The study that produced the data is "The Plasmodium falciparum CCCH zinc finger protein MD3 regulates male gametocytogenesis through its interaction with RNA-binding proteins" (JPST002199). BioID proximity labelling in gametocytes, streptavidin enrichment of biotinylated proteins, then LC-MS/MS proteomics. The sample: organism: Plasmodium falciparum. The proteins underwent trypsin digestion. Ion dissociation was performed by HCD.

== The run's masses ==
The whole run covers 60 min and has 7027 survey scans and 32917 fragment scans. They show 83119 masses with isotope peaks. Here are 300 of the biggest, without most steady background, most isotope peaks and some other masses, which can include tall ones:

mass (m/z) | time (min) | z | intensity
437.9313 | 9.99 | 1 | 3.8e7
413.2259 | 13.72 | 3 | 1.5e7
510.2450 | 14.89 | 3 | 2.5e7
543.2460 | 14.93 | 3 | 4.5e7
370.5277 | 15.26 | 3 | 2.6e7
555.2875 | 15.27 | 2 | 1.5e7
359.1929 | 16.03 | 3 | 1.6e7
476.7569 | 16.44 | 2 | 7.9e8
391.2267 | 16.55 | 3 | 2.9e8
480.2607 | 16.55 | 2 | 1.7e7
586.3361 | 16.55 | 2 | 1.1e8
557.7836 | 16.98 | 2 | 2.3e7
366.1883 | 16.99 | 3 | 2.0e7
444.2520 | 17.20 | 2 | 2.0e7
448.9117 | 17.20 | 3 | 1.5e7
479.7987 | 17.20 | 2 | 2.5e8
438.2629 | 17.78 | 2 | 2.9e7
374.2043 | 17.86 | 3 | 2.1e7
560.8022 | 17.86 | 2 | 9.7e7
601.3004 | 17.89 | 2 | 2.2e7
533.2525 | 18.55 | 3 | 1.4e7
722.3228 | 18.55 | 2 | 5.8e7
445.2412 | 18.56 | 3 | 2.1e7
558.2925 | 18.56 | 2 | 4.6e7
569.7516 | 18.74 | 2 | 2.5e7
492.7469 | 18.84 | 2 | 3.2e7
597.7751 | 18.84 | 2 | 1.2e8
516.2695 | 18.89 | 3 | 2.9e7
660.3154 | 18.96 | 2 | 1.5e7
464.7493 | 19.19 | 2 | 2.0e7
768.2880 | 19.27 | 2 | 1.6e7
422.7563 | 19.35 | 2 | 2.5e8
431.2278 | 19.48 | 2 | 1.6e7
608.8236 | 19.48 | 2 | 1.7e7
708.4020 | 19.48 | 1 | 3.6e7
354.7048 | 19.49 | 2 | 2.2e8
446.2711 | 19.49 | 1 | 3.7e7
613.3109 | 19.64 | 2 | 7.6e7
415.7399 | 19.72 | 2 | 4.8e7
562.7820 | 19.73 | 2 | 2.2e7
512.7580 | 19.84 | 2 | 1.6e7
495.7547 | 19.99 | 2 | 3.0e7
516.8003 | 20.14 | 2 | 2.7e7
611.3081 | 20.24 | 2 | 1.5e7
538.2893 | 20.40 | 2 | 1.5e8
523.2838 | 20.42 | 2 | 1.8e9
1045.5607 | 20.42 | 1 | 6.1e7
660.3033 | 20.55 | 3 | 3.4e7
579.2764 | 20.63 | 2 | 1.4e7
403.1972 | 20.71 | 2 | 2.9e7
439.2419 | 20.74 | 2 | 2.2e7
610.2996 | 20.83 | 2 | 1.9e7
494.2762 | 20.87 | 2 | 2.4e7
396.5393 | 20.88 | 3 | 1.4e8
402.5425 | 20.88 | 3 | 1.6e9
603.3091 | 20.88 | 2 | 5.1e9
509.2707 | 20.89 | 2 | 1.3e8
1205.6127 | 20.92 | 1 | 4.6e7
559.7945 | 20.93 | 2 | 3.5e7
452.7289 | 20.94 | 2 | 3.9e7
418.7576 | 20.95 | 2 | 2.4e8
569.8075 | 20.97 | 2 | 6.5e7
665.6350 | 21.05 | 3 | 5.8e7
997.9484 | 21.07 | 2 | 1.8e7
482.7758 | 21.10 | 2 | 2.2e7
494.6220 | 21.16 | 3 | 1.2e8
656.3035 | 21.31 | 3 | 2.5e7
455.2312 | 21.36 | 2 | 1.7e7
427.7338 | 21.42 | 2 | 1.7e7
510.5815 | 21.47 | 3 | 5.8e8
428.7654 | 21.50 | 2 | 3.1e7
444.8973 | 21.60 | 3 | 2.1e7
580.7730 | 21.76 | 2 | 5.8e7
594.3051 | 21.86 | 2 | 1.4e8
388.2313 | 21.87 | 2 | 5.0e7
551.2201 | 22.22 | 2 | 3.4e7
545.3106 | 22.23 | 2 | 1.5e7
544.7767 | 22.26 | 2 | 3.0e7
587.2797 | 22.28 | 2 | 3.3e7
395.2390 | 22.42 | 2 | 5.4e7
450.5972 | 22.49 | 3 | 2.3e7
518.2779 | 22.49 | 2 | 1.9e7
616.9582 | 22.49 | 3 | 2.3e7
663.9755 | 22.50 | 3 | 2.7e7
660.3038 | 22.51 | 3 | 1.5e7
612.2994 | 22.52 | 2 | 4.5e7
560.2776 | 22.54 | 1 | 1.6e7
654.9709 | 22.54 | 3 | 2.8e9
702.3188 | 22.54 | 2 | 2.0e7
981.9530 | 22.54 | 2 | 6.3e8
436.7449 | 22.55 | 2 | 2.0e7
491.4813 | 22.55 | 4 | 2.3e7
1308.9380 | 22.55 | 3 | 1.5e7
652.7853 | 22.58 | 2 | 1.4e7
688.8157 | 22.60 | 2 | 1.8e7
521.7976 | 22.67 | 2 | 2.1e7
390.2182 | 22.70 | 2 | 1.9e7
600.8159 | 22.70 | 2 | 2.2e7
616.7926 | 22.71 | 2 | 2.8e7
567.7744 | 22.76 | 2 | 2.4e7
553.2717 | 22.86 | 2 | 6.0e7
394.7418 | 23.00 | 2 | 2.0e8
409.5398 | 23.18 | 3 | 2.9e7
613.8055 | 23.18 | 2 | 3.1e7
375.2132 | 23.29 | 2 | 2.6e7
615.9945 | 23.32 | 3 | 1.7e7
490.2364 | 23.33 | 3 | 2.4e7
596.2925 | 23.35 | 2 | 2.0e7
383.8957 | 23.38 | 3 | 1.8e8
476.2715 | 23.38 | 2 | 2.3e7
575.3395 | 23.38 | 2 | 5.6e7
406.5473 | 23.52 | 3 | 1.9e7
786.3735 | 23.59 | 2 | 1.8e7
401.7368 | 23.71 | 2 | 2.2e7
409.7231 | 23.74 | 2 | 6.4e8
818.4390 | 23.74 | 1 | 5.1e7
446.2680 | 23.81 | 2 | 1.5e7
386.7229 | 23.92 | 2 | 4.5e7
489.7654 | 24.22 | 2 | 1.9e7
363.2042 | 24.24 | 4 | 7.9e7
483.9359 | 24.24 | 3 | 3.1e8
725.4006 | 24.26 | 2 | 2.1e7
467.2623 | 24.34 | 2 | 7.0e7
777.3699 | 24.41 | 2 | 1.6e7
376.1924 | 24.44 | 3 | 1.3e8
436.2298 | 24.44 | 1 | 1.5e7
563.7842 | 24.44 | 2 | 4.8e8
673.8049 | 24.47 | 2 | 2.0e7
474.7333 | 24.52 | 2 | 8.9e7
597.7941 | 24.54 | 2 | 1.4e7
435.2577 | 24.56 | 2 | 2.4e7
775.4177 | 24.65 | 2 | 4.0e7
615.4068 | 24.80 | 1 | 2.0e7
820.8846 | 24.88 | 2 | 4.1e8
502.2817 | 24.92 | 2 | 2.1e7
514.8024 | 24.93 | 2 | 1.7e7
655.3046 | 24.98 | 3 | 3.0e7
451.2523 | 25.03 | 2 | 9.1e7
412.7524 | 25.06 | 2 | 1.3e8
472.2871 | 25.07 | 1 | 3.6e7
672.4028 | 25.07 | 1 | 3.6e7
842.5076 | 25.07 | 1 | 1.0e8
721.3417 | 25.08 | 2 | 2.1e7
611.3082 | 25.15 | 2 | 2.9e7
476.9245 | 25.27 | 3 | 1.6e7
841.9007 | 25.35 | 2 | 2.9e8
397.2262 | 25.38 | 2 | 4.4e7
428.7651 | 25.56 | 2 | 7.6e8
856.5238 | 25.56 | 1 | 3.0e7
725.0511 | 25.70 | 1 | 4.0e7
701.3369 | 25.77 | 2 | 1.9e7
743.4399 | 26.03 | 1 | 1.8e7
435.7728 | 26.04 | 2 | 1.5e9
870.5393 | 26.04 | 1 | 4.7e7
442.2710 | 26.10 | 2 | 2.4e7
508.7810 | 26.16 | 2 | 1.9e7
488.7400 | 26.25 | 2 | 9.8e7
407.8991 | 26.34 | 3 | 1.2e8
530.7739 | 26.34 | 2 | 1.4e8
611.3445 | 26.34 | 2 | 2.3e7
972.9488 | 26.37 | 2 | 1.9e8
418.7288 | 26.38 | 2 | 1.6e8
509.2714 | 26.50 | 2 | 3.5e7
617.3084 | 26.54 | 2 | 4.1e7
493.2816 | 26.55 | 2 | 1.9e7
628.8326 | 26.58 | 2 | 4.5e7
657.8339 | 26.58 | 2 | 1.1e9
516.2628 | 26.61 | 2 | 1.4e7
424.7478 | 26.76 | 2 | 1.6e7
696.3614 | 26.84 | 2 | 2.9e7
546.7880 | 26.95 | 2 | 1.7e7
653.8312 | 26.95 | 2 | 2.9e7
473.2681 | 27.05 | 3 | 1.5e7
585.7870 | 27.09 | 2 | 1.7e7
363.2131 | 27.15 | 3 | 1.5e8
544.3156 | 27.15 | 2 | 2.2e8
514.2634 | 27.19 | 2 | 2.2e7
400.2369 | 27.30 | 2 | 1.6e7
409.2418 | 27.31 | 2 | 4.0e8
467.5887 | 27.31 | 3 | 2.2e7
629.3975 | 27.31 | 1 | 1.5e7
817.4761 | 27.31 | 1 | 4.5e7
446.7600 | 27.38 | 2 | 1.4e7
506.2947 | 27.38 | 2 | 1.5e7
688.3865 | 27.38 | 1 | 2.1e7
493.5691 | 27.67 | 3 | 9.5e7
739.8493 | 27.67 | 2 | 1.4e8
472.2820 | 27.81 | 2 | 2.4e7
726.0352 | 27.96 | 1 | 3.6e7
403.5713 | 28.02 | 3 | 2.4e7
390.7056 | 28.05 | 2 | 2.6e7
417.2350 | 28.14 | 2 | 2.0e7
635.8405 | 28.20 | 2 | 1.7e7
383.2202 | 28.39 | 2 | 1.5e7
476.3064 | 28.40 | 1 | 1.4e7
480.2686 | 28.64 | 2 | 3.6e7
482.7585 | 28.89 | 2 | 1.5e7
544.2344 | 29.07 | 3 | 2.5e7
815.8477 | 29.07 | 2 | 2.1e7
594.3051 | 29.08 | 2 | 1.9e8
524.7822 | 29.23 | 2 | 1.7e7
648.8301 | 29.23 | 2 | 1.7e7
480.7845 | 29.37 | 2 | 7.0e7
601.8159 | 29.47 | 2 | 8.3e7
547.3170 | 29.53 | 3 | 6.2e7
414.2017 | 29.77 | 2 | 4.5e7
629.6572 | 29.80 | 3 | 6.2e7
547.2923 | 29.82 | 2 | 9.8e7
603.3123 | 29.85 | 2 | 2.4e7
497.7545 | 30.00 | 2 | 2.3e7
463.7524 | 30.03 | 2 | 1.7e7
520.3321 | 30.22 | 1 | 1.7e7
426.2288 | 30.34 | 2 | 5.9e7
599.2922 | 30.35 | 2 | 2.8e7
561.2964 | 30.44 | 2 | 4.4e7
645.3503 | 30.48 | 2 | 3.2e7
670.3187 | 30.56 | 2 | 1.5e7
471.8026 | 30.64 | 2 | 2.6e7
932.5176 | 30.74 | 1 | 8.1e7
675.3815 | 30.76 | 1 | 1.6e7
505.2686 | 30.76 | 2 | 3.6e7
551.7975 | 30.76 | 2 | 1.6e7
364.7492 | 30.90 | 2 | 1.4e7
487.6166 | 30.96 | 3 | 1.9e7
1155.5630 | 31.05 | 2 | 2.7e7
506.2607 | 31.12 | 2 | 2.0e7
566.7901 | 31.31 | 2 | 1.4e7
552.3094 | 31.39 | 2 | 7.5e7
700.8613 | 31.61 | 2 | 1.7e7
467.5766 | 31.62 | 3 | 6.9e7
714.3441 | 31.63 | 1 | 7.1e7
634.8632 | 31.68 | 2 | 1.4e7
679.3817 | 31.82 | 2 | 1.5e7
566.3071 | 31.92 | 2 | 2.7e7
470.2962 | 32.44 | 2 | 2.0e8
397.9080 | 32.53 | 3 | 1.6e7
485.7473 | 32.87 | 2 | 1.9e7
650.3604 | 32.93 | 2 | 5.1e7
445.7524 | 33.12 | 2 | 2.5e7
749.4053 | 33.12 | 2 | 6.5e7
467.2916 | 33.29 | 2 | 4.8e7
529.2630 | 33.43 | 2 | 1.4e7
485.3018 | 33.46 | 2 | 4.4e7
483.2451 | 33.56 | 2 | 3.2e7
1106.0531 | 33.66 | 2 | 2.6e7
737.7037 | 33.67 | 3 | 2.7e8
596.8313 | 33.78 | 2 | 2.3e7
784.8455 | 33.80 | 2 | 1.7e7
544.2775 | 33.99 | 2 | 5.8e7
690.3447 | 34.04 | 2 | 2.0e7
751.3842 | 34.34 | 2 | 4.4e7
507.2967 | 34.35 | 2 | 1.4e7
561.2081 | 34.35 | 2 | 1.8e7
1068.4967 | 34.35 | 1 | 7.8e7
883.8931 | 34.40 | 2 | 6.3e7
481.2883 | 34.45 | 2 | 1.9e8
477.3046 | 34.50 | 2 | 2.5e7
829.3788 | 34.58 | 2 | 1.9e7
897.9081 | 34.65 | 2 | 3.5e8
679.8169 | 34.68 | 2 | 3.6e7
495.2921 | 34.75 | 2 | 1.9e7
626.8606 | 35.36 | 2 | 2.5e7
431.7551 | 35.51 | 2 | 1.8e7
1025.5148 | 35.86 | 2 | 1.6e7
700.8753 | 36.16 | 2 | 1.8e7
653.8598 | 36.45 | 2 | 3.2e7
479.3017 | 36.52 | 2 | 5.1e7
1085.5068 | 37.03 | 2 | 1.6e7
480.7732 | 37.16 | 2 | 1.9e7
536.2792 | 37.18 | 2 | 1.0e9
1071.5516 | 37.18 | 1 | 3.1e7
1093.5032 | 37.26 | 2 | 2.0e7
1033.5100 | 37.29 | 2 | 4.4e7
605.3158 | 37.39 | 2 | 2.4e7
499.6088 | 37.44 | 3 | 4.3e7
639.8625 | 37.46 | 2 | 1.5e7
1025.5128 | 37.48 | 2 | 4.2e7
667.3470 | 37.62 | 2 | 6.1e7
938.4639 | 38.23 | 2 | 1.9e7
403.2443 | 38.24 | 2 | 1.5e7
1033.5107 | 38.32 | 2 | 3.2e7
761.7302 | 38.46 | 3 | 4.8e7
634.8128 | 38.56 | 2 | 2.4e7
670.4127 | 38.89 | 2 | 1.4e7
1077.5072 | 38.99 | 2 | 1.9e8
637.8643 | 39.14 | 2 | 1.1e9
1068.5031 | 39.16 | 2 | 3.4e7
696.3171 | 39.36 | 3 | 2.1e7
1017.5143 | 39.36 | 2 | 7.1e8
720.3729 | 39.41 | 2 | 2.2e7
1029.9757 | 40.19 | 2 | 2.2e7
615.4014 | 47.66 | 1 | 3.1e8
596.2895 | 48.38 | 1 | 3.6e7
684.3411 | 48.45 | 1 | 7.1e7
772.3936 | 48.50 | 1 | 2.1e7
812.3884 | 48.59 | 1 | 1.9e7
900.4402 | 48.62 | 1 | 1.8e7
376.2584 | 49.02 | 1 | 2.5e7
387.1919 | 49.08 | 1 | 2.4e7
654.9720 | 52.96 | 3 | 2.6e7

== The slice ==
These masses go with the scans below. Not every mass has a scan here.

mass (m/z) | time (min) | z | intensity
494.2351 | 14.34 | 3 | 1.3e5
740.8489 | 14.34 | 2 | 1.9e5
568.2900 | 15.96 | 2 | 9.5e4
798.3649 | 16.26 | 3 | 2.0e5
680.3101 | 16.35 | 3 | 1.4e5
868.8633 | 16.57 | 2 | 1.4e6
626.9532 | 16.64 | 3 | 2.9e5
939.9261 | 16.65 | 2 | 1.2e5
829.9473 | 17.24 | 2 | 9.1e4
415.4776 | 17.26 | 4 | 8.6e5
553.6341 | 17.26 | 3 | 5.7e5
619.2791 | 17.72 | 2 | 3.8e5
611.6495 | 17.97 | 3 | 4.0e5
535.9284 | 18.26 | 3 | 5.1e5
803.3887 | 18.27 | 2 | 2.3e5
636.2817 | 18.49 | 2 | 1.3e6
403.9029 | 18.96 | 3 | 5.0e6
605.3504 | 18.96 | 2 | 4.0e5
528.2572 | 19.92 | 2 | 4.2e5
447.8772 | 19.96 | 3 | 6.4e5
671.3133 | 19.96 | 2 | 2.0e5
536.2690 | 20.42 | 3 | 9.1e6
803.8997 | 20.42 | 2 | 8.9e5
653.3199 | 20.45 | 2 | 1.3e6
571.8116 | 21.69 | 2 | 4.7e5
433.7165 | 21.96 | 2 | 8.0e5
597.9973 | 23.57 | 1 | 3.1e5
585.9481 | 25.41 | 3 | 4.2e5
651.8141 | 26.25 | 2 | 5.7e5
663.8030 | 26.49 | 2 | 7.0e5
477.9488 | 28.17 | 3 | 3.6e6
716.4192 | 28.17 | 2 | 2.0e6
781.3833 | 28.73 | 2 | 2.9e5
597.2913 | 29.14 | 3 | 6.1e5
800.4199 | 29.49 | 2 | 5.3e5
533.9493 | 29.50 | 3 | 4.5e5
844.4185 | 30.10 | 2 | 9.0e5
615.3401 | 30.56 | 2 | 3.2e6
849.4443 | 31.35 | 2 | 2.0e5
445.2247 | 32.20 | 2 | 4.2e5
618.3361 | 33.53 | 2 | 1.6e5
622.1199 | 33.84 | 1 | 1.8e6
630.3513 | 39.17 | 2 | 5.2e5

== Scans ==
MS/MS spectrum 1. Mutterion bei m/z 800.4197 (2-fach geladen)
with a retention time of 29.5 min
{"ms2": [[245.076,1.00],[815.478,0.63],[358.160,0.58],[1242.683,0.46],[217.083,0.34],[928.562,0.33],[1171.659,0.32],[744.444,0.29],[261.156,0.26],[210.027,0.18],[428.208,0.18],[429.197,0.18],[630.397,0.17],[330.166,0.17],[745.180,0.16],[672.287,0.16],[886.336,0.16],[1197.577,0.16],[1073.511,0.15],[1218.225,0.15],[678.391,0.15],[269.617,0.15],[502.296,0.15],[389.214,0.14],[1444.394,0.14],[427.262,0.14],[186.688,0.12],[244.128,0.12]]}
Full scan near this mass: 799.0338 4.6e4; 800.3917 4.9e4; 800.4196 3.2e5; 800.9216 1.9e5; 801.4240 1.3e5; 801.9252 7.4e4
Interpretation: DELANELANKIQNK
ID confidence: 99%
Close rivals: none close
Matched peaks: 261.156 y2, 389.214 y3, 502.296 y4, 630.397 y5, 744.444 y6, 815.478 y7, 928.562 y8, 1171.659 y10, 1242.683 y11, 678.391 y12^2+, 245.076 b2, 358.160 b3, 429.197 b4, 672.287 b6, 244.128 y2-NH3, 217.083 a2, 330.166 a3

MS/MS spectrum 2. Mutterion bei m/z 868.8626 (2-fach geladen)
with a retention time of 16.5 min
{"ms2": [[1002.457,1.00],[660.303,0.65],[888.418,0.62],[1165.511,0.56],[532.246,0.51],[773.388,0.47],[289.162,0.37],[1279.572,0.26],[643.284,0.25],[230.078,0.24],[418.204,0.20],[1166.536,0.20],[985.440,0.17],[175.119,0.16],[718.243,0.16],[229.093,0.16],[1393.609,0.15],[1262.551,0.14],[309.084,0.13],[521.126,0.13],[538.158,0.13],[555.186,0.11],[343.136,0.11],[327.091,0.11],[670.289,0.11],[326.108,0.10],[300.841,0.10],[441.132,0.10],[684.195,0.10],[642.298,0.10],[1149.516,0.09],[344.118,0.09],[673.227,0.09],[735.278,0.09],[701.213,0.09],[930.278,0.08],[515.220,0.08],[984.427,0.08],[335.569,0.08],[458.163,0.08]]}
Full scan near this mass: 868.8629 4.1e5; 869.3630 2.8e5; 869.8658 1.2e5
Interpretation: DNNNNYNDIQNENR
ID confidence: 99%
Close rivals: none close
Matched peaks: 175.119 y1, 289.162 y2, 418.204 y3, 532.246 y4, 660.303 y5, 773.388 y6, 888.418 y7, 1002.457 y8, 1165.511 y9, 1279.572 y10, 1393.609 y11, 230.078 b2, 344.118 b3, 458.163 b4, 735.278 b6, 515.220 y4-NH3, 642.298 y5-H2O, 643.284 y5-NH3, 985.440 y8-NH3, 1262.551 y10-NH3, 326.108 b3-H2O, 327.091 b3-NH3, 441.132 b4-NH3, 555.186 b5-NH3, 718.243 b6-NH3, 229.093 NN internal, 343.136 NNN internal

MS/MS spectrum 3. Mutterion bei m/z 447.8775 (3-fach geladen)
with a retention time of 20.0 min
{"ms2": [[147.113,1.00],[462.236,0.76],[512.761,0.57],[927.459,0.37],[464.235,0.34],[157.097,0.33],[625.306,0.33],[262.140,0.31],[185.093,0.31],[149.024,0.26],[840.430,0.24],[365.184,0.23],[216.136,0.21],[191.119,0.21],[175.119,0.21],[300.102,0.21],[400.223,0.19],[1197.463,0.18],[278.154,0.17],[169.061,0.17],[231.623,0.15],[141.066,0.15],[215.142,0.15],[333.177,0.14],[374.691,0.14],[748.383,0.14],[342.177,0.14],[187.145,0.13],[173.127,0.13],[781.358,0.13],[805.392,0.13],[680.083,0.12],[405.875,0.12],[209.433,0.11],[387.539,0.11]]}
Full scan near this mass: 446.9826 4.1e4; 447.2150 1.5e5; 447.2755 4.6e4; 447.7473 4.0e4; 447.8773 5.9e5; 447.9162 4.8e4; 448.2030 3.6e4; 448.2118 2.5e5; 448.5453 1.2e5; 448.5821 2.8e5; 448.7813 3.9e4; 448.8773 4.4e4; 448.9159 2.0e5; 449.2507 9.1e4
Interpretation: EGMPSSKYPSMK
ID confidence: 99%
Close rivals: none close
Matched peaks: 147.113 y1, 278.154 y2, 365.184 y3, 462.236 y4, 231.623 y4^2+, 625.306 y5, 840.430 y7, 927.459 y8, 464.235 y8^2+, 512.761 y9^2+, 342.177 y9^3+, 169.061 b2-H2O, 300.102 b3-H2O, 157.097 PS-CO internal, 185.093 PS internal, 216.136 SK internal

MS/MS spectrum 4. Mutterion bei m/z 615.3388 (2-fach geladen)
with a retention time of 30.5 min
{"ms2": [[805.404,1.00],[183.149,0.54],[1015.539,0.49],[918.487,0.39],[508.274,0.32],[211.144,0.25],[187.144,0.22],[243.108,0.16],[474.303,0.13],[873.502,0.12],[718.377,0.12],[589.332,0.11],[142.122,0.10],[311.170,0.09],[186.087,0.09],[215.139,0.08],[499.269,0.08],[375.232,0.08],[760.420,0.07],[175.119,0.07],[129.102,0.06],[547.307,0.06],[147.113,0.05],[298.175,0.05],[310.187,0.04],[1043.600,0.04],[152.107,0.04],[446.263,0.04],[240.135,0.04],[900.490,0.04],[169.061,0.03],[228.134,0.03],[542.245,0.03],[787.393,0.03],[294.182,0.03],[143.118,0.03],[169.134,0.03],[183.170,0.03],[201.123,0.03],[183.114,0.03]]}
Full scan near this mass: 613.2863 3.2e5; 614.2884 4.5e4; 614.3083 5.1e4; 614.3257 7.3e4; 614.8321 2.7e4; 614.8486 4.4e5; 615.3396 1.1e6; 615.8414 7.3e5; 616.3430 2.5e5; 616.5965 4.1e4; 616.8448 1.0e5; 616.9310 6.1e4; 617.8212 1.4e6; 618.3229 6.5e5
Interpretation: LTPLSEDVISR
ID confidence: 99%
Close rivals: none close
Matched peaks: 175.119 y1, 375.232 y3, 474.303 y4, 589.332 y5, 718.377 y6, 805.404 y7, 918.487 y8, 1015.539 y9, 508.274 y9^2+, 215.139 b2, 787.393 y7-H2O, 499.269 y9-H2O^2+, 294.182 b3-H2O, 187.144 a2, 183.114 LS-H2O internal, 183.149 PL-CO internal, 201.123 LS internal, 211.144 PL internal, 298.175 PLS internal, 542.245 PLSED internal

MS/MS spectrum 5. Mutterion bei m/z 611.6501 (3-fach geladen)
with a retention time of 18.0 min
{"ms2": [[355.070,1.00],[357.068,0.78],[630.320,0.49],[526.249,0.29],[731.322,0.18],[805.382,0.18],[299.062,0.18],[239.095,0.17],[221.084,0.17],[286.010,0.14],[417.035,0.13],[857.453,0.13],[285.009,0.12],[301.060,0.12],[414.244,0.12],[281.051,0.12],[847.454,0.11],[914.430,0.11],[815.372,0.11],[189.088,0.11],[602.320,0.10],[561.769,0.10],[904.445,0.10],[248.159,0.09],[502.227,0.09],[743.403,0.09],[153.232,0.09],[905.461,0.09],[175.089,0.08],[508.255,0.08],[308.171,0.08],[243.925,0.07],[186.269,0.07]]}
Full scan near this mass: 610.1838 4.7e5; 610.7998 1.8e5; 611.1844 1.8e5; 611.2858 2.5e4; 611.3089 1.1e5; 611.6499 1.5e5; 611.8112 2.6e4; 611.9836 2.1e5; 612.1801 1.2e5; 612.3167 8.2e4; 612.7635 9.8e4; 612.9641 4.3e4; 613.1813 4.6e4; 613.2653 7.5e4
Interpretation: RASVSEINENVEETKK
ID confidence: 90%
Close rivals: none close
Matched peaks: 847.454 y7, 602.320 y10^2+, 414.244 b4, 630.320 b6, 743.403 b7, 857.453 b8

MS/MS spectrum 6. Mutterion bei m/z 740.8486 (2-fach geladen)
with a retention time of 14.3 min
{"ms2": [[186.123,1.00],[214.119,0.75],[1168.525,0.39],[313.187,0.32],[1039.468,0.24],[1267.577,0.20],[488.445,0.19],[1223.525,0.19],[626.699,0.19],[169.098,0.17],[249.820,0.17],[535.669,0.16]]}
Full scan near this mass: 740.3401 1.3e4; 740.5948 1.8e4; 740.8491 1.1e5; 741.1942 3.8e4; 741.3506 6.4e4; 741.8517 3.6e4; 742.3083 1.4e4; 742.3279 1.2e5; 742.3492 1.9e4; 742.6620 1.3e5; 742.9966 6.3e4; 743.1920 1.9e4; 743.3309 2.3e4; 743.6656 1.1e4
Interpretation: NVVENKNDEYEK
ID confidence: 90%
Close rivals: none close
Matched peaks: 1039.468 y8, 1267.577 y10, 214.119 b2, 313.187 b3, 186.123 a2

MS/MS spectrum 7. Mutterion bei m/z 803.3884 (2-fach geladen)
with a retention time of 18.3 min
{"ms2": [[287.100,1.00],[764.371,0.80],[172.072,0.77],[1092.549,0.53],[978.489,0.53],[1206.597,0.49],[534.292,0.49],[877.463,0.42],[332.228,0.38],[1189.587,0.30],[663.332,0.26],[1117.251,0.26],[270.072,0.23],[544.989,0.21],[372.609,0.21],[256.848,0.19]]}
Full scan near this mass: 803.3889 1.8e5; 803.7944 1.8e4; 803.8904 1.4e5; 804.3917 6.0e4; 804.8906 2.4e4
Interpretation: NGDLNNTLTESDGKK
ID confidence: 99%
Close rivals: none close
Matched peaks: 332.228 y3, 534.292 y5, 663.332 y6, 764.371 y7, 877.463 y8, 1092.549 y10, 1206.597 y11, 172.072 b2, 287.100 b3, 1189.587 y11-NH3, 270.072 b3-NH3

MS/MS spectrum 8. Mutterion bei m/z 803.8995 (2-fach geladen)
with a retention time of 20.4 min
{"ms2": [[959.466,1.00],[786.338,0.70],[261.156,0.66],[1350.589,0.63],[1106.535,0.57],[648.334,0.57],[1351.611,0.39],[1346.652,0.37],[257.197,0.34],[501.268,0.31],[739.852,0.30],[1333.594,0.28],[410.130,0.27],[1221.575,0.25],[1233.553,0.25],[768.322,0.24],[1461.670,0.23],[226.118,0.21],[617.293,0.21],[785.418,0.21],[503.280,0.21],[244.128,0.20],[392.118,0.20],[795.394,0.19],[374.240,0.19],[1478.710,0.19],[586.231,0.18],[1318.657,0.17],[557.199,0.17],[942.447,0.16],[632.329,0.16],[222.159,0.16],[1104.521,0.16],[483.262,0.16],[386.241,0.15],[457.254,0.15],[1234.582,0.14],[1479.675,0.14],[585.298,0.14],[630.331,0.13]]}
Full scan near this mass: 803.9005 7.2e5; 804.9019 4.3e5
Interpretation: KKEDFPTEEELNK
ID confidence: 99%
Close rivals: none close
Matched peaks: 261.156 y2, 374.240 y3, 503.280 y4, 632.329 y5, 959.466 y8, 1106.535 y9, 1221.575 y10, 1350.589 y11, 1478.710 y12, 739.852 y12^2+, 257.197 b2, 386.241 b3, 501.268 b4, 648.334 b5, 1104.521 b9, 1233.553 b10, 617.293 b10^2+, 1346.652 b11, 244.128 y2-NH3, 942.447 y8-NH3, 1333.594 y11-NH3, 1461.670 y12-NH3, 483.262 b4-H2O, 630.331 b5-H2O, 1318.657 a11, 795.394 prec-NH3^2+

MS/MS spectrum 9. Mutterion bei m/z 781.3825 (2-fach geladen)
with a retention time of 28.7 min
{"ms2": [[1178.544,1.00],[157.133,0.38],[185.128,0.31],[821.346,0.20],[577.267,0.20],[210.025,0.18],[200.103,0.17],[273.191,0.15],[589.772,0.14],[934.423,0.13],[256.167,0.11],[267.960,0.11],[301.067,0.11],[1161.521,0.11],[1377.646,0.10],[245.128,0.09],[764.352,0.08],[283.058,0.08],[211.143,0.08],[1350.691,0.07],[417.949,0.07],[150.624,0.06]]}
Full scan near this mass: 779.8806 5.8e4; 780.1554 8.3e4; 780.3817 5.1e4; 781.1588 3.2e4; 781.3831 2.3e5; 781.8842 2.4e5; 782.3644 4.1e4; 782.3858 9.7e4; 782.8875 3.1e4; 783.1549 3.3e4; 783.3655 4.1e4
Interpretation: AIAQPFLEDSNNSR
ID confidence: 90%
Close rivals: none close
Matched peaks: 577.267 y5, 821.346 y7, 934.423 y8, 1178.544 y10, 589.772 y10^2+, 1377.646 y12, 185.128 b2, 256.167 b3, 245.128 y2-NH3, 1161.521 y10-NH3, 157.133 a2, 200.103 AQ internal

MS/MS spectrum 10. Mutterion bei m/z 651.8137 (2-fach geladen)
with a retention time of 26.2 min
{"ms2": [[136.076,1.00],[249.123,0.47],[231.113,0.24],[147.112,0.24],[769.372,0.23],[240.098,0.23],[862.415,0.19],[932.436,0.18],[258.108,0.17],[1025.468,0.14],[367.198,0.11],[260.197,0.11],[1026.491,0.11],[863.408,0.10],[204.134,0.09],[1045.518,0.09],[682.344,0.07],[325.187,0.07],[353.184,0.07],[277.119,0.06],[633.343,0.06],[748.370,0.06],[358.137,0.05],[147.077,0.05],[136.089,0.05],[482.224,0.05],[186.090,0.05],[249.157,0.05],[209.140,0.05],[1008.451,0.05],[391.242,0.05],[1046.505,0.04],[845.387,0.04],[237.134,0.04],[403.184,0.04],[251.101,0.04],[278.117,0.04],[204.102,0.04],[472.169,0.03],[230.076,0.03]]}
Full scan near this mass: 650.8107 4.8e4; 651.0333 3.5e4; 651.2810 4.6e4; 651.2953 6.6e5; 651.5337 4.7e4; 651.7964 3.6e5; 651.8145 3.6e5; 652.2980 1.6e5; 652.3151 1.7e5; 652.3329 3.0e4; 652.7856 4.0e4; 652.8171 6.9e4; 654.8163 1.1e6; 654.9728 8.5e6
Interpretation: EQIYSSLDYGK
ID confidence: 99%
Close rivals: none close
Matched peaks: 147.112 y1, 204.134 y2, 367.198 y3, 482.224 y4, 682.344 y6, 769.372 y7, 932.436 y8, 1045.518 y9, 258.108 b2, 240.098 b2-H2O, 353.184 b3-H2O, 251.101 YS internal, 403.184 SSLD internal, 136.076 immonium Y

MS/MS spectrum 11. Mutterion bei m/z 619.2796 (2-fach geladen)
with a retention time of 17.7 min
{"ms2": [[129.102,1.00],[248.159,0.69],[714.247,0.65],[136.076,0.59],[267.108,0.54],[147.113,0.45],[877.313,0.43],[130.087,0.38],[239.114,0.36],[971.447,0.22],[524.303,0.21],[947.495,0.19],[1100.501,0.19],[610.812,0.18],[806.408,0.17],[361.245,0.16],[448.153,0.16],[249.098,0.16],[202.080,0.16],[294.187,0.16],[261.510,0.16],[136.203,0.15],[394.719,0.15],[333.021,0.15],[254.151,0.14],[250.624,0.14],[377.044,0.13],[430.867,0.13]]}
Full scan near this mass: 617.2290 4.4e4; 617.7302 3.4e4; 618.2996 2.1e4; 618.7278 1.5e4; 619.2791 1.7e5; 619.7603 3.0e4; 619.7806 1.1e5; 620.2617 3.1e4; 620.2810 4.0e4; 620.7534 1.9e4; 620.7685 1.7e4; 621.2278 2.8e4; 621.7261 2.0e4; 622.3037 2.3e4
Interpretation: HEMNSDYITK
ID confidence: 99%
Close rivals: none close
Matched peaks: 147.113 y1, 248.159 y2, 361.245 y3, 524.303 y4, 971.447 y8, 1100.501 y9, 267.108 b2, 714.247 b6, 877.313 b7, 129.102 y1-H2O, 130.087 y1-NH3, 249.098 b2-H2O, 239.114 a2, 202.080 NS internal, 136.076 immonium Y

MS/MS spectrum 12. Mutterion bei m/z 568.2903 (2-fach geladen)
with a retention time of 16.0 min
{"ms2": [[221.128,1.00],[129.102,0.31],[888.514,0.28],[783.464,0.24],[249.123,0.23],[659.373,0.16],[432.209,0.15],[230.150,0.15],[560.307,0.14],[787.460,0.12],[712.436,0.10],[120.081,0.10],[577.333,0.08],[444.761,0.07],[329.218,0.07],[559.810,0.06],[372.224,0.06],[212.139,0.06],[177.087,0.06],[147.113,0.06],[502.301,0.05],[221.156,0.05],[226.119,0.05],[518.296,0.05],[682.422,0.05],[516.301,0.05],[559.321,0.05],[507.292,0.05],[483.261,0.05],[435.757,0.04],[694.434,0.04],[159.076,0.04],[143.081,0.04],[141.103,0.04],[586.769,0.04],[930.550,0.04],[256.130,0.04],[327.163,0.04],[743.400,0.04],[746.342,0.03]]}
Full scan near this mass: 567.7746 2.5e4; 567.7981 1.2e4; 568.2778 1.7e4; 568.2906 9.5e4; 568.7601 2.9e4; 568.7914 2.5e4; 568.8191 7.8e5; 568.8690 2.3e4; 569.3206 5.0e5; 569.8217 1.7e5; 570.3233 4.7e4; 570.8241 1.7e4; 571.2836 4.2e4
Interpretation: PASHIEEPQK
ID confidence: 65%
Close rivals: none close
Matched peaks: 147.113 y1, 372.224 y3, 743.400 y6, 256.130 b3, 129.102 y1-H2O, 483.261 y4-H2O, 432.209 y7-NH3^2+, 746.342 b7-H2O, 141.103 a2

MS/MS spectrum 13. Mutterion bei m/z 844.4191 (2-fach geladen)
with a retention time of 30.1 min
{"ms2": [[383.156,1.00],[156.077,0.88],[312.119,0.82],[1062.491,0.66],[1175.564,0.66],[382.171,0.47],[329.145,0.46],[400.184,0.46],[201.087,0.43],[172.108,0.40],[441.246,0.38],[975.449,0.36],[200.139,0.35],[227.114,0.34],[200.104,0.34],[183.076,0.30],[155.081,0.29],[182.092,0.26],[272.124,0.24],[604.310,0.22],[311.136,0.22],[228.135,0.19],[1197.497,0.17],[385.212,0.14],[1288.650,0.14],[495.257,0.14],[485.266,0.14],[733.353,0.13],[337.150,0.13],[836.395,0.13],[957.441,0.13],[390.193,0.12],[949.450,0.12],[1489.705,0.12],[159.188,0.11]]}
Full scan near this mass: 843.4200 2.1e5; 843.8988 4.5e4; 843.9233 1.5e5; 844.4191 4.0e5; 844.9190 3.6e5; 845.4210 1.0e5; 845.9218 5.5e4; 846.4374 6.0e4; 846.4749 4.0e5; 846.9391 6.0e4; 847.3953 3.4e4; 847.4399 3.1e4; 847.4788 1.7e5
Interpretation: QAEAILSNQEYTLAH
ID confidence: 99%
Close rivals: none close
Matched peaks: 156.077 y1, 227.114 y2, 441.246 y4, 604.310 y5, 733.353 y6, 975.449 y8, 1062.491 y9, 1175.564 y10, 1288.650 y11, 200.104 b2, 329.145 b3, 400.184 b4, 957.441 y8-H2O, 182.092 b2-H2O, 183.076 b2-NH3, 311.136 b3-H2O, 312.119 b3-NH3, 382.171 b4-H2O, 383.156 b4-NH3, 495.257 b5-H2O, 172.108 a2, 201.087 AE internal, 272.124 AEA internal

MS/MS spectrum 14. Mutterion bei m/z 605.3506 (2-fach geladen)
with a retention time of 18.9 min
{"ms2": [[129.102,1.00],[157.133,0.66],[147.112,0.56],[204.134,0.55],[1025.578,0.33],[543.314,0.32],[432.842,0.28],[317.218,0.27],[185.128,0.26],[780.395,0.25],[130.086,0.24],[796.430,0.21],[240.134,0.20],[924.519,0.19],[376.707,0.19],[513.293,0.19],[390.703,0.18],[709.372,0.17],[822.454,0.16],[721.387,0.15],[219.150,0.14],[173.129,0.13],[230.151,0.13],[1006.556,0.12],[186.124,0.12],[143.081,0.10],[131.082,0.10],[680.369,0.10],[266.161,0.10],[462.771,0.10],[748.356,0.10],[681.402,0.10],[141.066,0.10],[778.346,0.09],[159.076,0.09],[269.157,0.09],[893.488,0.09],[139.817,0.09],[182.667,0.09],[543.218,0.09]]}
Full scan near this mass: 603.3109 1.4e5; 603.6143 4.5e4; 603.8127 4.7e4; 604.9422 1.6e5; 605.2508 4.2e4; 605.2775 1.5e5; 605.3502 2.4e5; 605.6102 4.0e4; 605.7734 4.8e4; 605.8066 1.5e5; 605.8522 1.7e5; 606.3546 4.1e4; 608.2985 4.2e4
Interpretation: ALTKDNHLLGK
ID confidence: 99%
Close rivals: none close
Matched peaks: 147.112 y1, 204.134 y2, 317.218 y3, 681.402 y6, 796.430 y7, 924.519 y8, 462.771 y8^2+, 1025.578 y9, 513.293 y9^2+, 185.128 b2, 780.395 b7, 390.703 b7^2+, 893.488 b8, 1006.556 b9, 129.102 y1-H2O, 130.086 y1-NH3, 186.124 y2-H2O, 157.133 a2, 230.151 TK internal

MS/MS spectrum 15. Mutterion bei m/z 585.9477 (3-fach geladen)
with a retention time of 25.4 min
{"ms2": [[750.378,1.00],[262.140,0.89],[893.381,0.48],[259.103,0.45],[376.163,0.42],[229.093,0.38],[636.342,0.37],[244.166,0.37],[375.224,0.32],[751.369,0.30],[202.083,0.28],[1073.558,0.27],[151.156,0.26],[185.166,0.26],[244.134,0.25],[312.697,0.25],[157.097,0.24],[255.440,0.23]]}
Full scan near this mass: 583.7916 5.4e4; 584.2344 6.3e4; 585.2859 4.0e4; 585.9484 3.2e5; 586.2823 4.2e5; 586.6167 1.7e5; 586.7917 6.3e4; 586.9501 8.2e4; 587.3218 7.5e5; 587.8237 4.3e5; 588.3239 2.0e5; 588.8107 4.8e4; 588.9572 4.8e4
Interpretation: SGNYDKNNINNFIDK
ID confidence: 90%
Close rivals: none close
Matched peaks: 262.140 y2, 375.224 y3, 636.342 y5, 750.378 y6, 259.103 b3, 893.381 b8, 244.134 y2-H2O, 229.093 NN internal, 376.163 NNF internal

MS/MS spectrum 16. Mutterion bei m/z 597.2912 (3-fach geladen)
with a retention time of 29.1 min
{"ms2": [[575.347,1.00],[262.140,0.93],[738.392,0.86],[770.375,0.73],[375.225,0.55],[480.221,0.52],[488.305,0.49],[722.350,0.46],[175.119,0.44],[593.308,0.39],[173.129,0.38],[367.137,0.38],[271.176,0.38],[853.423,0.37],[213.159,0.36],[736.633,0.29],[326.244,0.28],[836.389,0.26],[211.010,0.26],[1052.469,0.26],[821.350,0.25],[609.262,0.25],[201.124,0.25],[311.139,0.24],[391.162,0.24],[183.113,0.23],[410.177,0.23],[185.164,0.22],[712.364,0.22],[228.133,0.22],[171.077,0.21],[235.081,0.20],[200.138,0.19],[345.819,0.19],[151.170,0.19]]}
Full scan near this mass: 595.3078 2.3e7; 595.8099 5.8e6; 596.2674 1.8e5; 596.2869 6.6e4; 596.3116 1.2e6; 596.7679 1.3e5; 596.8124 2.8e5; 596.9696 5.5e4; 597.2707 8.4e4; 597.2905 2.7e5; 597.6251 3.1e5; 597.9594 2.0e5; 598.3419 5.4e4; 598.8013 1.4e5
Interpretation: LNDHLENTDYSLLDK
ID confidence: 99%
Close rivals: none close
Matched peaks: 262.140 y2, 375.225 y3, 488.305 y4, 575.347 y5, 738.392 y6, 853.423 y7, 228.133 b2, 480.221 b4, 593.308 b5, 722.350 b6, 836.389 b7, 1052.469 b9, 200.138 a2, 173.129 SL-CO internal, 183.113 SL-H2O internal, 201.124 SL internal, 367.137 NDH internal

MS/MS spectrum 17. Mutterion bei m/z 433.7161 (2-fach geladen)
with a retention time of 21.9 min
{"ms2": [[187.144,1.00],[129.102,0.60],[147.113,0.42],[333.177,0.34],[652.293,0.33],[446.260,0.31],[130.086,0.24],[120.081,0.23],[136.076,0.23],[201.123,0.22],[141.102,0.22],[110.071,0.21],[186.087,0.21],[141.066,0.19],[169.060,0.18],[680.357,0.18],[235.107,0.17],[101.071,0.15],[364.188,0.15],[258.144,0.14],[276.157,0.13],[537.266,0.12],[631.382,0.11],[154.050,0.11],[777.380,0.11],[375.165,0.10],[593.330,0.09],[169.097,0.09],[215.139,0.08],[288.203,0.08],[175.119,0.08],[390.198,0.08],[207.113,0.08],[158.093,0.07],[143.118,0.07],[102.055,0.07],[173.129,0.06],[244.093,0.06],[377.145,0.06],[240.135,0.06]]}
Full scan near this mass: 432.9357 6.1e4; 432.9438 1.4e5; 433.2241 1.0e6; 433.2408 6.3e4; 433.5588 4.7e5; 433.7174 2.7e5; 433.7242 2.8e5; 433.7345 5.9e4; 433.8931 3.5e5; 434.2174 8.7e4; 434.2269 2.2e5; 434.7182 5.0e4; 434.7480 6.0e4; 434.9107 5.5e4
Interpretation: TLDFNEK
ID confidence: 99%
Close rivals: none close
Matched peaks: 147.113 y1, 276.157 y2, 390.198 y3, 537.266 y4, 652.293 y5, 215.139 b2, 129.102 y1-H2O, 130.086 y1-NH3, 258.144 y2-H2O, 187.144 a2, 377.145 DFN internal, 102.055 immonium E, 120.081 immonium F
Probable co-eluting peptide: ANSFLGEK, 2+, precursor 433.22. Ions: 186.087 b2, 333.177 y3, 446.260 y4, 593.330 y5, 680.357 y6

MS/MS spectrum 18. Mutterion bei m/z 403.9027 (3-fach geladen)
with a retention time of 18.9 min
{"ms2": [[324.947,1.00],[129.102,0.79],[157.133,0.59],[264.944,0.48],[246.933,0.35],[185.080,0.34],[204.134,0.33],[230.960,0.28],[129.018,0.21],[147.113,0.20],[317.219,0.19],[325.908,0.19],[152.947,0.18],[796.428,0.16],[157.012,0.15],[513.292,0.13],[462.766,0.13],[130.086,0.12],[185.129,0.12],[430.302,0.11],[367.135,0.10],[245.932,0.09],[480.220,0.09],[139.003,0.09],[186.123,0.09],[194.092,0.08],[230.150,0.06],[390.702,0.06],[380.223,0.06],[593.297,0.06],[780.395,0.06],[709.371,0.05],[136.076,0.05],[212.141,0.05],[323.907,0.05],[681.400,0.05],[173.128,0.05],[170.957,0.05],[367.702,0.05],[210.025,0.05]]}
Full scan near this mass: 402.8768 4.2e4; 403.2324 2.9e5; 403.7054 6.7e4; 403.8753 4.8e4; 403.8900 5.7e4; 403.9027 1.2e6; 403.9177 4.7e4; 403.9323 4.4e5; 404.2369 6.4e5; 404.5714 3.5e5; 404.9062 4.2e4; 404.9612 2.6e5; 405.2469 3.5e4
The same neutral mass as scan 14, at another charge and at about the same time. Shared peaks include that scan's b7^2+, y1, y2, y3, y6, y7, y8^2+ and y9^2+.
Interpretation: ALTKDNHLLGK
ID confidence: 99%
Close rivals: none close
Matched peaks: 147.113 y1, 204.134 y2, 317.219 y3, 430.302 y4, 681.400 y6, 796.428 y7, 462.766 y8^2+, 513.292 y9^2+, 380.223 y10^3+, 185.129 b2, 780.395 b7, 390.702 b7^2+, 129.102 y1-H2O, 130.086 y1-NH3, 186.123 y2-H2O, 157.133 a2, 367.135 DNH internal, 480.220 DNHL internal

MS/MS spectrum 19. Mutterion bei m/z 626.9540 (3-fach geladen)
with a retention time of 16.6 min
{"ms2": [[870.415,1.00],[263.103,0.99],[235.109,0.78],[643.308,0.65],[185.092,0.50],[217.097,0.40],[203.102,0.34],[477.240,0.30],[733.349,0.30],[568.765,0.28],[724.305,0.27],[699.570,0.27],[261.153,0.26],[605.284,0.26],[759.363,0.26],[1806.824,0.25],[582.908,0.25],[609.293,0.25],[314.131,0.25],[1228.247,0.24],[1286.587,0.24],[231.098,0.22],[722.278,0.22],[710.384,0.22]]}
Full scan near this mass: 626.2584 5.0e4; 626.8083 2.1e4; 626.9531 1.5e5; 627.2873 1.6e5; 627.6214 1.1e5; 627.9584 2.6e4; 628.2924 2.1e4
Interpretation: FDTTETTNVHQNETNK
ID confidence: 90%
Close rivals: none close
Matched peaks: 261.153 y2, 605.284 y5, 733.349 y6, 870.415 y7, 643.308 y11^2+, 263.103 b2, 235.109 a2, 185.092 TT-H2O internal, 203.102 TT internal, 231.098 TE internal

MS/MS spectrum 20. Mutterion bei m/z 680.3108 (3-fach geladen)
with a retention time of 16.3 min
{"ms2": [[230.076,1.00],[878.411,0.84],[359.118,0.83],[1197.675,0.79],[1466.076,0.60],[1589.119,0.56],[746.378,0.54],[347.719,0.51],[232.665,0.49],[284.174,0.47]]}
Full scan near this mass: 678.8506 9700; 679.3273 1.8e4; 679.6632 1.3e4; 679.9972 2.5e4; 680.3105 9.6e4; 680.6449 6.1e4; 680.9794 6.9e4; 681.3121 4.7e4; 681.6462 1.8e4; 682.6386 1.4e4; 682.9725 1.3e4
Interpretation: NDELNKNTTMDQNDMKK
ID confidence: 60%
Close rivals: none close
Matched peaks: 878.411 y7, 230.076 b2, 359.118 b3

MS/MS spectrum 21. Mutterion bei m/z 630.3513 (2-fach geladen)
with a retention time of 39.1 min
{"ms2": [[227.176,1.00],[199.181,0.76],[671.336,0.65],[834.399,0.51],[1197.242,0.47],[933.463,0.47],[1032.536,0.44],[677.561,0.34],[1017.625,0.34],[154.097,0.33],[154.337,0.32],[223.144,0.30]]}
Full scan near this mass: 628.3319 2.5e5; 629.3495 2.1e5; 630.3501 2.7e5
Interpretation: unknown

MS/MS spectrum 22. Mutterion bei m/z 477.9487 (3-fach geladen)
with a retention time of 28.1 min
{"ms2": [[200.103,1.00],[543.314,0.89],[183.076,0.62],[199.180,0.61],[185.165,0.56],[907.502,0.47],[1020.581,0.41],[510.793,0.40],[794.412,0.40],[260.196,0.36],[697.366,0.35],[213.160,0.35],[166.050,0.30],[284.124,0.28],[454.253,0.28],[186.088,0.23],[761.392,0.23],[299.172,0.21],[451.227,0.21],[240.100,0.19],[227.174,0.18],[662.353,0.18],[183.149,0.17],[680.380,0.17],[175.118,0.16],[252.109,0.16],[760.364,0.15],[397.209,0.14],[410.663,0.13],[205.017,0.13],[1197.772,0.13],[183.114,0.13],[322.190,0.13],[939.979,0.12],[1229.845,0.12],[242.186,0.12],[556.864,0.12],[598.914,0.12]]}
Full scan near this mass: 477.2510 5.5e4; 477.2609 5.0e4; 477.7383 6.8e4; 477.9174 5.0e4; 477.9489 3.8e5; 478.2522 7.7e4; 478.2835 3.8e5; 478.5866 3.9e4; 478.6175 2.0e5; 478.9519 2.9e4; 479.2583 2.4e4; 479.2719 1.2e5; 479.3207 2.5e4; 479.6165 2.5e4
Interpretation: AQVIILNHPGEIK
ID confidence: 99%
Close rivals: none close
Matched peaks: 260.196 y2, 543.314 y5, 680.380 y6, 794.412 y7, 907.502 y8, 454.253 y8^2+, 1020.581 y9, 510.793 y9^2+, 200.103 b2, 299.172 b3, 242.186 y2-H2O, 662.353 y6-H2O, 183.076 b2-NH3, 185.165 VI-CO internal, 199.180 II-CO internal, 213.160 VI internal, 227.174 II internal, 252.109 NH internal, 284.124 PGE internal, 397.209 PGEI internal

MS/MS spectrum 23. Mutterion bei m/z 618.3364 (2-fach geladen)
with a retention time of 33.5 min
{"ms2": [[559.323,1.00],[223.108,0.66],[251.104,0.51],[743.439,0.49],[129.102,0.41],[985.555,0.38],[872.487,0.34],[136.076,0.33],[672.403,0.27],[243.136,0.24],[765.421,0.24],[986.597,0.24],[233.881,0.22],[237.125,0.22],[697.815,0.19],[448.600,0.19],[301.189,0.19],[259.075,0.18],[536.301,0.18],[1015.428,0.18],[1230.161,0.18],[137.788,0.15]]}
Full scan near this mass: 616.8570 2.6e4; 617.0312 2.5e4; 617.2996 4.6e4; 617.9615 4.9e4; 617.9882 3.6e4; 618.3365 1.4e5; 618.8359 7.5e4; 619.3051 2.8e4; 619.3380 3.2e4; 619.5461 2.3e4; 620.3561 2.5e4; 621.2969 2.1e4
Interpretation: SYLEALPSSIR
ID confidence: 99%
Close rivals: none close
Matched peaks: 559.323 y5, 672.403 y6, 743.439 y7, 872.487 y8, 985.555 y9, 251.104 b2, 223.108 a2, 243.136 LE internal, 136.076 immonium Y

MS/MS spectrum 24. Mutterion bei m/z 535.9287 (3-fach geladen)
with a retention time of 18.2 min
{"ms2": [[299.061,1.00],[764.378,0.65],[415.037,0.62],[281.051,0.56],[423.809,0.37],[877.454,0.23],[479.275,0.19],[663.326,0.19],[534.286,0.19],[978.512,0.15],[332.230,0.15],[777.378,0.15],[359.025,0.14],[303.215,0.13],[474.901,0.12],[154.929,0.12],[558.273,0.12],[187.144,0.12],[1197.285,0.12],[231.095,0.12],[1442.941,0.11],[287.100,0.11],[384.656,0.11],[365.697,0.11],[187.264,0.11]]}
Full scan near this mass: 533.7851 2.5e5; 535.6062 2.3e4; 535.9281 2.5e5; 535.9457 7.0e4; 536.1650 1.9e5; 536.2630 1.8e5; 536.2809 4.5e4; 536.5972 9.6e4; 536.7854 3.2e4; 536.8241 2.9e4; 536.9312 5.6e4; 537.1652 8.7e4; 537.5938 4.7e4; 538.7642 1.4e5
The same neutral mass as scan 7, at another charge and at about the same time. The peaks in common include scan 7's b3, y3, y5, y6, y7 and y8.
Interpretation: NGDLNNTLTESDGKK
ID confidence: 99%
Close rivals: none close
Matched peaks: 332.230 y3, 534.286 y5, 663.326 y6, 764.378 y7, 877.454 y8, 978.512 y9, 287.100 b3

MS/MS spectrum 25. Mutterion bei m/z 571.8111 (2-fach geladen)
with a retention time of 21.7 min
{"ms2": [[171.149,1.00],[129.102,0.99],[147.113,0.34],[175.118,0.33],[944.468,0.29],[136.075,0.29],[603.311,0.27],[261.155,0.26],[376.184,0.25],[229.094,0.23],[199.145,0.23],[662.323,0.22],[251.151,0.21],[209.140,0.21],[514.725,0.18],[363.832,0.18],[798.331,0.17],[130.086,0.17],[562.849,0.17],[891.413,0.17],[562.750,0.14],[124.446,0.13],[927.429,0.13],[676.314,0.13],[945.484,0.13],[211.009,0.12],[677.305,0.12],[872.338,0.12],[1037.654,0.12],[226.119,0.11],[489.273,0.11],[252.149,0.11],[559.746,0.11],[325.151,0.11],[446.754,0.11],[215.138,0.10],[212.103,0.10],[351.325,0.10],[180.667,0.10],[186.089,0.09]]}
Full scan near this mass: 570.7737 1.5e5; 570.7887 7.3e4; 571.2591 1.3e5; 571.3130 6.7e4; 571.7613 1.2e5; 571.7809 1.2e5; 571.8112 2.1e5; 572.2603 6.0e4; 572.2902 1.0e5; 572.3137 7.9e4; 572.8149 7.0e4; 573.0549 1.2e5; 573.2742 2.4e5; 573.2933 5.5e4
Interpretation: VVNNLNIDNK
ID confidence: 99%
Close rivals: none close
Matched peaks: 147.113 y1, 261.155 y2, 376.184 y3, 489.273 y4, 603.311 y5, 944.468 y8, 199.145 b2, 129.102 y1-H2O, 130.086 y1-NH3, 171.149 a2

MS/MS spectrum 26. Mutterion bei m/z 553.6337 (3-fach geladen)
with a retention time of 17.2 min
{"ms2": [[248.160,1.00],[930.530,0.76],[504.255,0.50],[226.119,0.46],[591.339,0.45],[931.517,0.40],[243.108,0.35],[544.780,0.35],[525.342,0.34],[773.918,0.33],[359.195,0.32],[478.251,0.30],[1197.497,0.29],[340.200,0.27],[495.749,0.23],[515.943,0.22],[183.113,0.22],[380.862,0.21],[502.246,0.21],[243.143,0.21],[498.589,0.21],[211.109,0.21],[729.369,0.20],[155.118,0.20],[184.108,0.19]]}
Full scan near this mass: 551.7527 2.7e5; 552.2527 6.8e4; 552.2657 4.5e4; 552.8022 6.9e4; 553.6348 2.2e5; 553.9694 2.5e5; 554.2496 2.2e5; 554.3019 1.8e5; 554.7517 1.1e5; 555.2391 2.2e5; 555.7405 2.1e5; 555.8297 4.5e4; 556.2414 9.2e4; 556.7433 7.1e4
Interpretation: INKNQMPNKITETK
ID confidence: 90%
Close rivals: none close
Matched peaks: 248.160 y2, 478.251 y4, 591.339 y5, 930.530 y8, 515.943 y13^3+, 729.369 b6, 359.195 y3-H2O, 211.109 b2-NH3, 340.200 PNK internal, 502.246 KNQM internal

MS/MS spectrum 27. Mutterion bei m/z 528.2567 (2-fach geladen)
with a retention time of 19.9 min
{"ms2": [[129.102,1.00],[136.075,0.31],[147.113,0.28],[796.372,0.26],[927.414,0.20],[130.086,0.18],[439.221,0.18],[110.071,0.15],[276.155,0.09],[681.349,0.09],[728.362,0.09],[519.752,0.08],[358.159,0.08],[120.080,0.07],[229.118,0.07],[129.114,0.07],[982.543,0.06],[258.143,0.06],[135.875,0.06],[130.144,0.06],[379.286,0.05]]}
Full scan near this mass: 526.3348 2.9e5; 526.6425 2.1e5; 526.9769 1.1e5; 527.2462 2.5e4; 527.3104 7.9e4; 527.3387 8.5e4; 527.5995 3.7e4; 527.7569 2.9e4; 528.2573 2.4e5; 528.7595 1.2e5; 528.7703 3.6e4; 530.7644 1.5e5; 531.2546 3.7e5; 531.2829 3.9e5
Interpretation: KMDLEYEK
ID confidence: 99%
Close rivals: none close
Matched peaks: 147.113 y1, 276.155 y2, 439.221 y3, 681.349 y5, 796.372 y6, 927.414 y7, 129.102 y1-H2O, 130.086 y1-NH3, 258.143 y2-H2O, 519.752 prec-NH3^2+, 229.118 DL internal, 358.159 DLE internal, 136.075 immonium Y

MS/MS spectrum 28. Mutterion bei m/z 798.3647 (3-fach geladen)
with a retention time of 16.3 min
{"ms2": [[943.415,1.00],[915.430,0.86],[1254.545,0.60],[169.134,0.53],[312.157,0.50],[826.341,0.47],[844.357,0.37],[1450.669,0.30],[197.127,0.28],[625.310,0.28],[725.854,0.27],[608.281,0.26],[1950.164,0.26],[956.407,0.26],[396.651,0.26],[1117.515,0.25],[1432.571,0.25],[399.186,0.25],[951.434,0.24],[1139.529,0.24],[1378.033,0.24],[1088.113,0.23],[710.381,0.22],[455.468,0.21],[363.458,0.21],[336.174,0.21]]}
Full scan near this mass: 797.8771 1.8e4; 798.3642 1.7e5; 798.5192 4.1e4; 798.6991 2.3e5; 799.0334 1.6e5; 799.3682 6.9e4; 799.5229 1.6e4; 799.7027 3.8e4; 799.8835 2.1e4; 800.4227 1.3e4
Interpretation: NRDQNESVPVDSTSQQSTSADK
ID confidence: 60%
Close rivals: none close
Matched peaks: 608.281 y6, 951.434 y9, 1254.545 y12, 1450.669 y14, 844.357 b7, 943.415 b8, 1139.529 b10, 826.341 b7-H2O, 915.430 a8, 399.186 PVDS internal

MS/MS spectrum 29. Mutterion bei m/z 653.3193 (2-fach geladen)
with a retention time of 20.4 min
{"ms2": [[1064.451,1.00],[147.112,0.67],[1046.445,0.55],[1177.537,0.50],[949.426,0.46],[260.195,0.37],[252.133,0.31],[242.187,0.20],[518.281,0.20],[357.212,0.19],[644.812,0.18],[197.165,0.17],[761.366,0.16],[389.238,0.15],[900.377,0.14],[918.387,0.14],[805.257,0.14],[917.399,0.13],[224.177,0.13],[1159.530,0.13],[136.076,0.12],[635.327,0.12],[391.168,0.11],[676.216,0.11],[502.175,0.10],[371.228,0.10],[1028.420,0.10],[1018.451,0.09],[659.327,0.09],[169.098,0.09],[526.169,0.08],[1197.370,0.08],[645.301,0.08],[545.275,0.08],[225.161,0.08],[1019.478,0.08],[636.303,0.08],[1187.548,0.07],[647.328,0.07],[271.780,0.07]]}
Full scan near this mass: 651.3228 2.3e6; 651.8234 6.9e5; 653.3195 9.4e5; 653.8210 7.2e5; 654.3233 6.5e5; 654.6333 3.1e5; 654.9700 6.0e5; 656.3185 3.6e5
Interpretation: KLDGMNEEEIK
ID confidence: 99%
Close rivals: none close
Matched peaks: 147.112 y1, 260.195 y2, 389.238 y3, 518.281 y4, 647.328 y5, 761.366 y6, 949.426 y8, 1064.451 y9, 1177.537 y10, 242.187 b2, 357.212 b3, 545.275 b5, 917.399 b8, 1046.445 b9, 1159.530 b10, 371.228 y3-H2O, 224.177 b2-H2O, 225.161 b2-NH3, 900.377 b8-NH3, 1028.420 b9-H2O, 1018.451 a9, 644.812 prec-NH3^2+, 502.175 NEEE internal

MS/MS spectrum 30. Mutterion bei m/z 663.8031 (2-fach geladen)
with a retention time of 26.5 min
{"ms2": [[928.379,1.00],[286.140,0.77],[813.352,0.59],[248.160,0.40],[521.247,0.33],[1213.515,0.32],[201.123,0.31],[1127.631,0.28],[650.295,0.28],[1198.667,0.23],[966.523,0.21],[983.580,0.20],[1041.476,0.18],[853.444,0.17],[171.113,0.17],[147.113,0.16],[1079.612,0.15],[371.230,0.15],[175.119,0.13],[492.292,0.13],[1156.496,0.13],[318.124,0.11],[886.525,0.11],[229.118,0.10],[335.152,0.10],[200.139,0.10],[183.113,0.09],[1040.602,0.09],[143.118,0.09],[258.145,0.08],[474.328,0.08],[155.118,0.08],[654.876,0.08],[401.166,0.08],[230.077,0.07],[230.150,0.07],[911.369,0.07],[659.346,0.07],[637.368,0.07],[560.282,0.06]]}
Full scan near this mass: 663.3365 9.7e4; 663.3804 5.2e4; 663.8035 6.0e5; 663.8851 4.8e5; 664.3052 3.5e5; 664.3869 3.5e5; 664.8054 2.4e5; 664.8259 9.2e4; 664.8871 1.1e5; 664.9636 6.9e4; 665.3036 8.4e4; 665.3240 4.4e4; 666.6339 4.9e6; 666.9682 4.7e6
Interpretation: LGDIDYESVC(+57.02)R
ID confidence: 99%
Close rivals: none close
Matched peaks: 175.119 y1, 335.152 y2, 521.247 y4, 650.295 y5, 813.352 y6, 928.379 y7, 1041.476 y8, 1156.496 y9, 1213.515 y10, 171.113 b2, 286.140 b3, 318.124 y2-NH3, 911.369 y7-NH3, 143.118 a2, 258.145 a3, 201.123 DI-CO internal, 229.118 DI internal, 401.166 GDID internal

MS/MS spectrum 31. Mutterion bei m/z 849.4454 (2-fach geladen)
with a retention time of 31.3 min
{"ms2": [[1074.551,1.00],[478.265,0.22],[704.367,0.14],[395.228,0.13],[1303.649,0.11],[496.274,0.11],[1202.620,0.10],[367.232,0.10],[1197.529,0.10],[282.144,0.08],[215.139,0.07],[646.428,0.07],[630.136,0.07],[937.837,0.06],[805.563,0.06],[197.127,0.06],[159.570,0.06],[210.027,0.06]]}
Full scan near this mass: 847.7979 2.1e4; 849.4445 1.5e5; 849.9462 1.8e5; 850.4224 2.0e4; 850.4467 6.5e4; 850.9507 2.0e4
Interpretation: (-17.03)-QAVLTQPSSVSGSLGQR
ID confidence: 90%
Close rivals: none close
Matched peaks: 704.367 y7, 1074.551 y11, 1202.620 y12, 1303.649 y13, 282.144 b3, 395.228 b4, 496.274 b5, 478.265 b5-H2O, 367.232 a4, 197.127 LT-H2O internal, 215.139 LT internal

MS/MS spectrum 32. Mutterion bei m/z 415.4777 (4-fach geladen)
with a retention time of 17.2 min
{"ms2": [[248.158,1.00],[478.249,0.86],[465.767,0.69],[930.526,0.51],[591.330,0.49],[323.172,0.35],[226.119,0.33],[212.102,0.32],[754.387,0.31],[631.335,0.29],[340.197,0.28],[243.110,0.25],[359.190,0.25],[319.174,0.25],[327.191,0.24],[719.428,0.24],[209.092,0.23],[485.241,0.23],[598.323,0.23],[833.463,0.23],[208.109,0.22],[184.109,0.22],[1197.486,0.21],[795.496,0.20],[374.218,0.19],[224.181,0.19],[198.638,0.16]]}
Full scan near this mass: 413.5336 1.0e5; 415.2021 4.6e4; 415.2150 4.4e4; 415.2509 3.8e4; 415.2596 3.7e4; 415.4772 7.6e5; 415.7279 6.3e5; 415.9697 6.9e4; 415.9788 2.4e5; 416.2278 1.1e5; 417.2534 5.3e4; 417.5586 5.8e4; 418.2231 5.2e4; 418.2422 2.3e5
The same neutral mass as scan 26, in a different charge state and at about the same time. The peaks in common include that scan's y2, y4, y5 and y8.
Interpretation: INKNQMPNKITETK
ID confidence: 99%
Close rivals: none close
Matched peaks: 248.158 y2, 478.249 y4, 591.330 y5, 719.428 y6, 833.463 y7, 930.526 y8, 465.767 y8^2+, 598.323 b5, 359.190 y3-H2O, 184.109 PN-CO internal, 212.102 PN internal, 340.197 PNK internal, 485.241 NKNQ internal

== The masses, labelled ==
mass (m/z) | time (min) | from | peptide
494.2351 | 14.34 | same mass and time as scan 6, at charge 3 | NVVENKNDEYEK
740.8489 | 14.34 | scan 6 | NVVENKNDEYEK
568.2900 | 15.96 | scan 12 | PASHIEEPQK (uncertain)
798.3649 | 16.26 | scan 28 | NRDQNESVPVDSTSQQSTSADK (uncertain)
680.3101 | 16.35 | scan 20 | NDELNKNTTMDQNDMKK (uncertain)
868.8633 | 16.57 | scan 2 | DNNNNYNDIQNENR
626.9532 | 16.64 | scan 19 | FDTTETTNVHQNETNK
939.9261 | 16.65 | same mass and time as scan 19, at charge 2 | FDTTETTNVHQNETNK
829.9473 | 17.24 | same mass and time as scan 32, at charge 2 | INKNQMPNKITETK
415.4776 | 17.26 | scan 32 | INKNQMPNKITETK
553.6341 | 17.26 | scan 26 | INKNQMPNKITETK
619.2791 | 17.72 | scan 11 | HEMNSDYITK
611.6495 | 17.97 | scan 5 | RASVSEINENVEETKK
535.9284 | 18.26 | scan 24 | NGDLNNTLTESDGKK
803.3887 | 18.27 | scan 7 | NGDLNNTLTESDGKK
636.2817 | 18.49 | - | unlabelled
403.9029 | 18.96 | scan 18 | ALTKDNHLLGK
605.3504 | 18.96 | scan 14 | ALTKDNHLLGK
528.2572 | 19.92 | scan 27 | KMDLEYEK
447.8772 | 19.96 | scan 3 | EGMPSSKYPSMK
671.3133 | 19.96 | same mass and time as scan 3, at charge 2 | EGMPSSKYPSMK
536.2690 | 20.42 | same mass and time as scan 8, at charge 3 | KKEDFPTEEELNK
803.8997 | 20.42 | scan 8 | KKEDFPTEEELNK
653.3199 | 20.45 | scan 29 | KLDGMNEEEIK
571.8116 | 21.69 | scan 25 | VVNNLNIDNK
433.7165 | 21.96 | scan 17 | TLDFNEK
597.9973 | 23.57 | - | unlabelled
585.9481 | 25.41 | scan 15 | SGNYDKNNINNFIDK
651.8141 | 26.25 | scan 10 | EQIYSSLDYGK
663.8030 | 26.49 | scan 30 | LGDIDYESVC(+57.02)R
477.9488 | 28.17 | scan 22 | AQVIILNHPGEIK
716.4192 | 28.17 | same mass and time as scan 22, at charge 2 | AQVIILNHPGEIK
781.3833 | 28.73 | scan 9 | AIAQPFLEDSNNSR
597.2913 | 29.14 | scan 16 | LNDHLENTDYSLLDK
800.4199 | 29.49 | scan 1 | DELANELANKIQNK
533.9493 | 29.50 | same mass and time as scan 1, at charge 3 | DELANELANKIQNK
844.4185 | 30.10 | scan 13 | QAEAILSNQEYTLAH
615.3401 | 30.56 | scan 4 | LTPLSEDVISR
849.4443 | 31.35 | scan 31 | (-17.03)-QAVLTQPSSVSGSLGQR
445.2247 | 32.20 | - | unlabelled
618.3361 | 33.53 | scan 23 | SYLEALPSSIR
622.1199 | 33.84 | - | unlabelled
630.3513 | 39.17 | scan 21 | unlabelled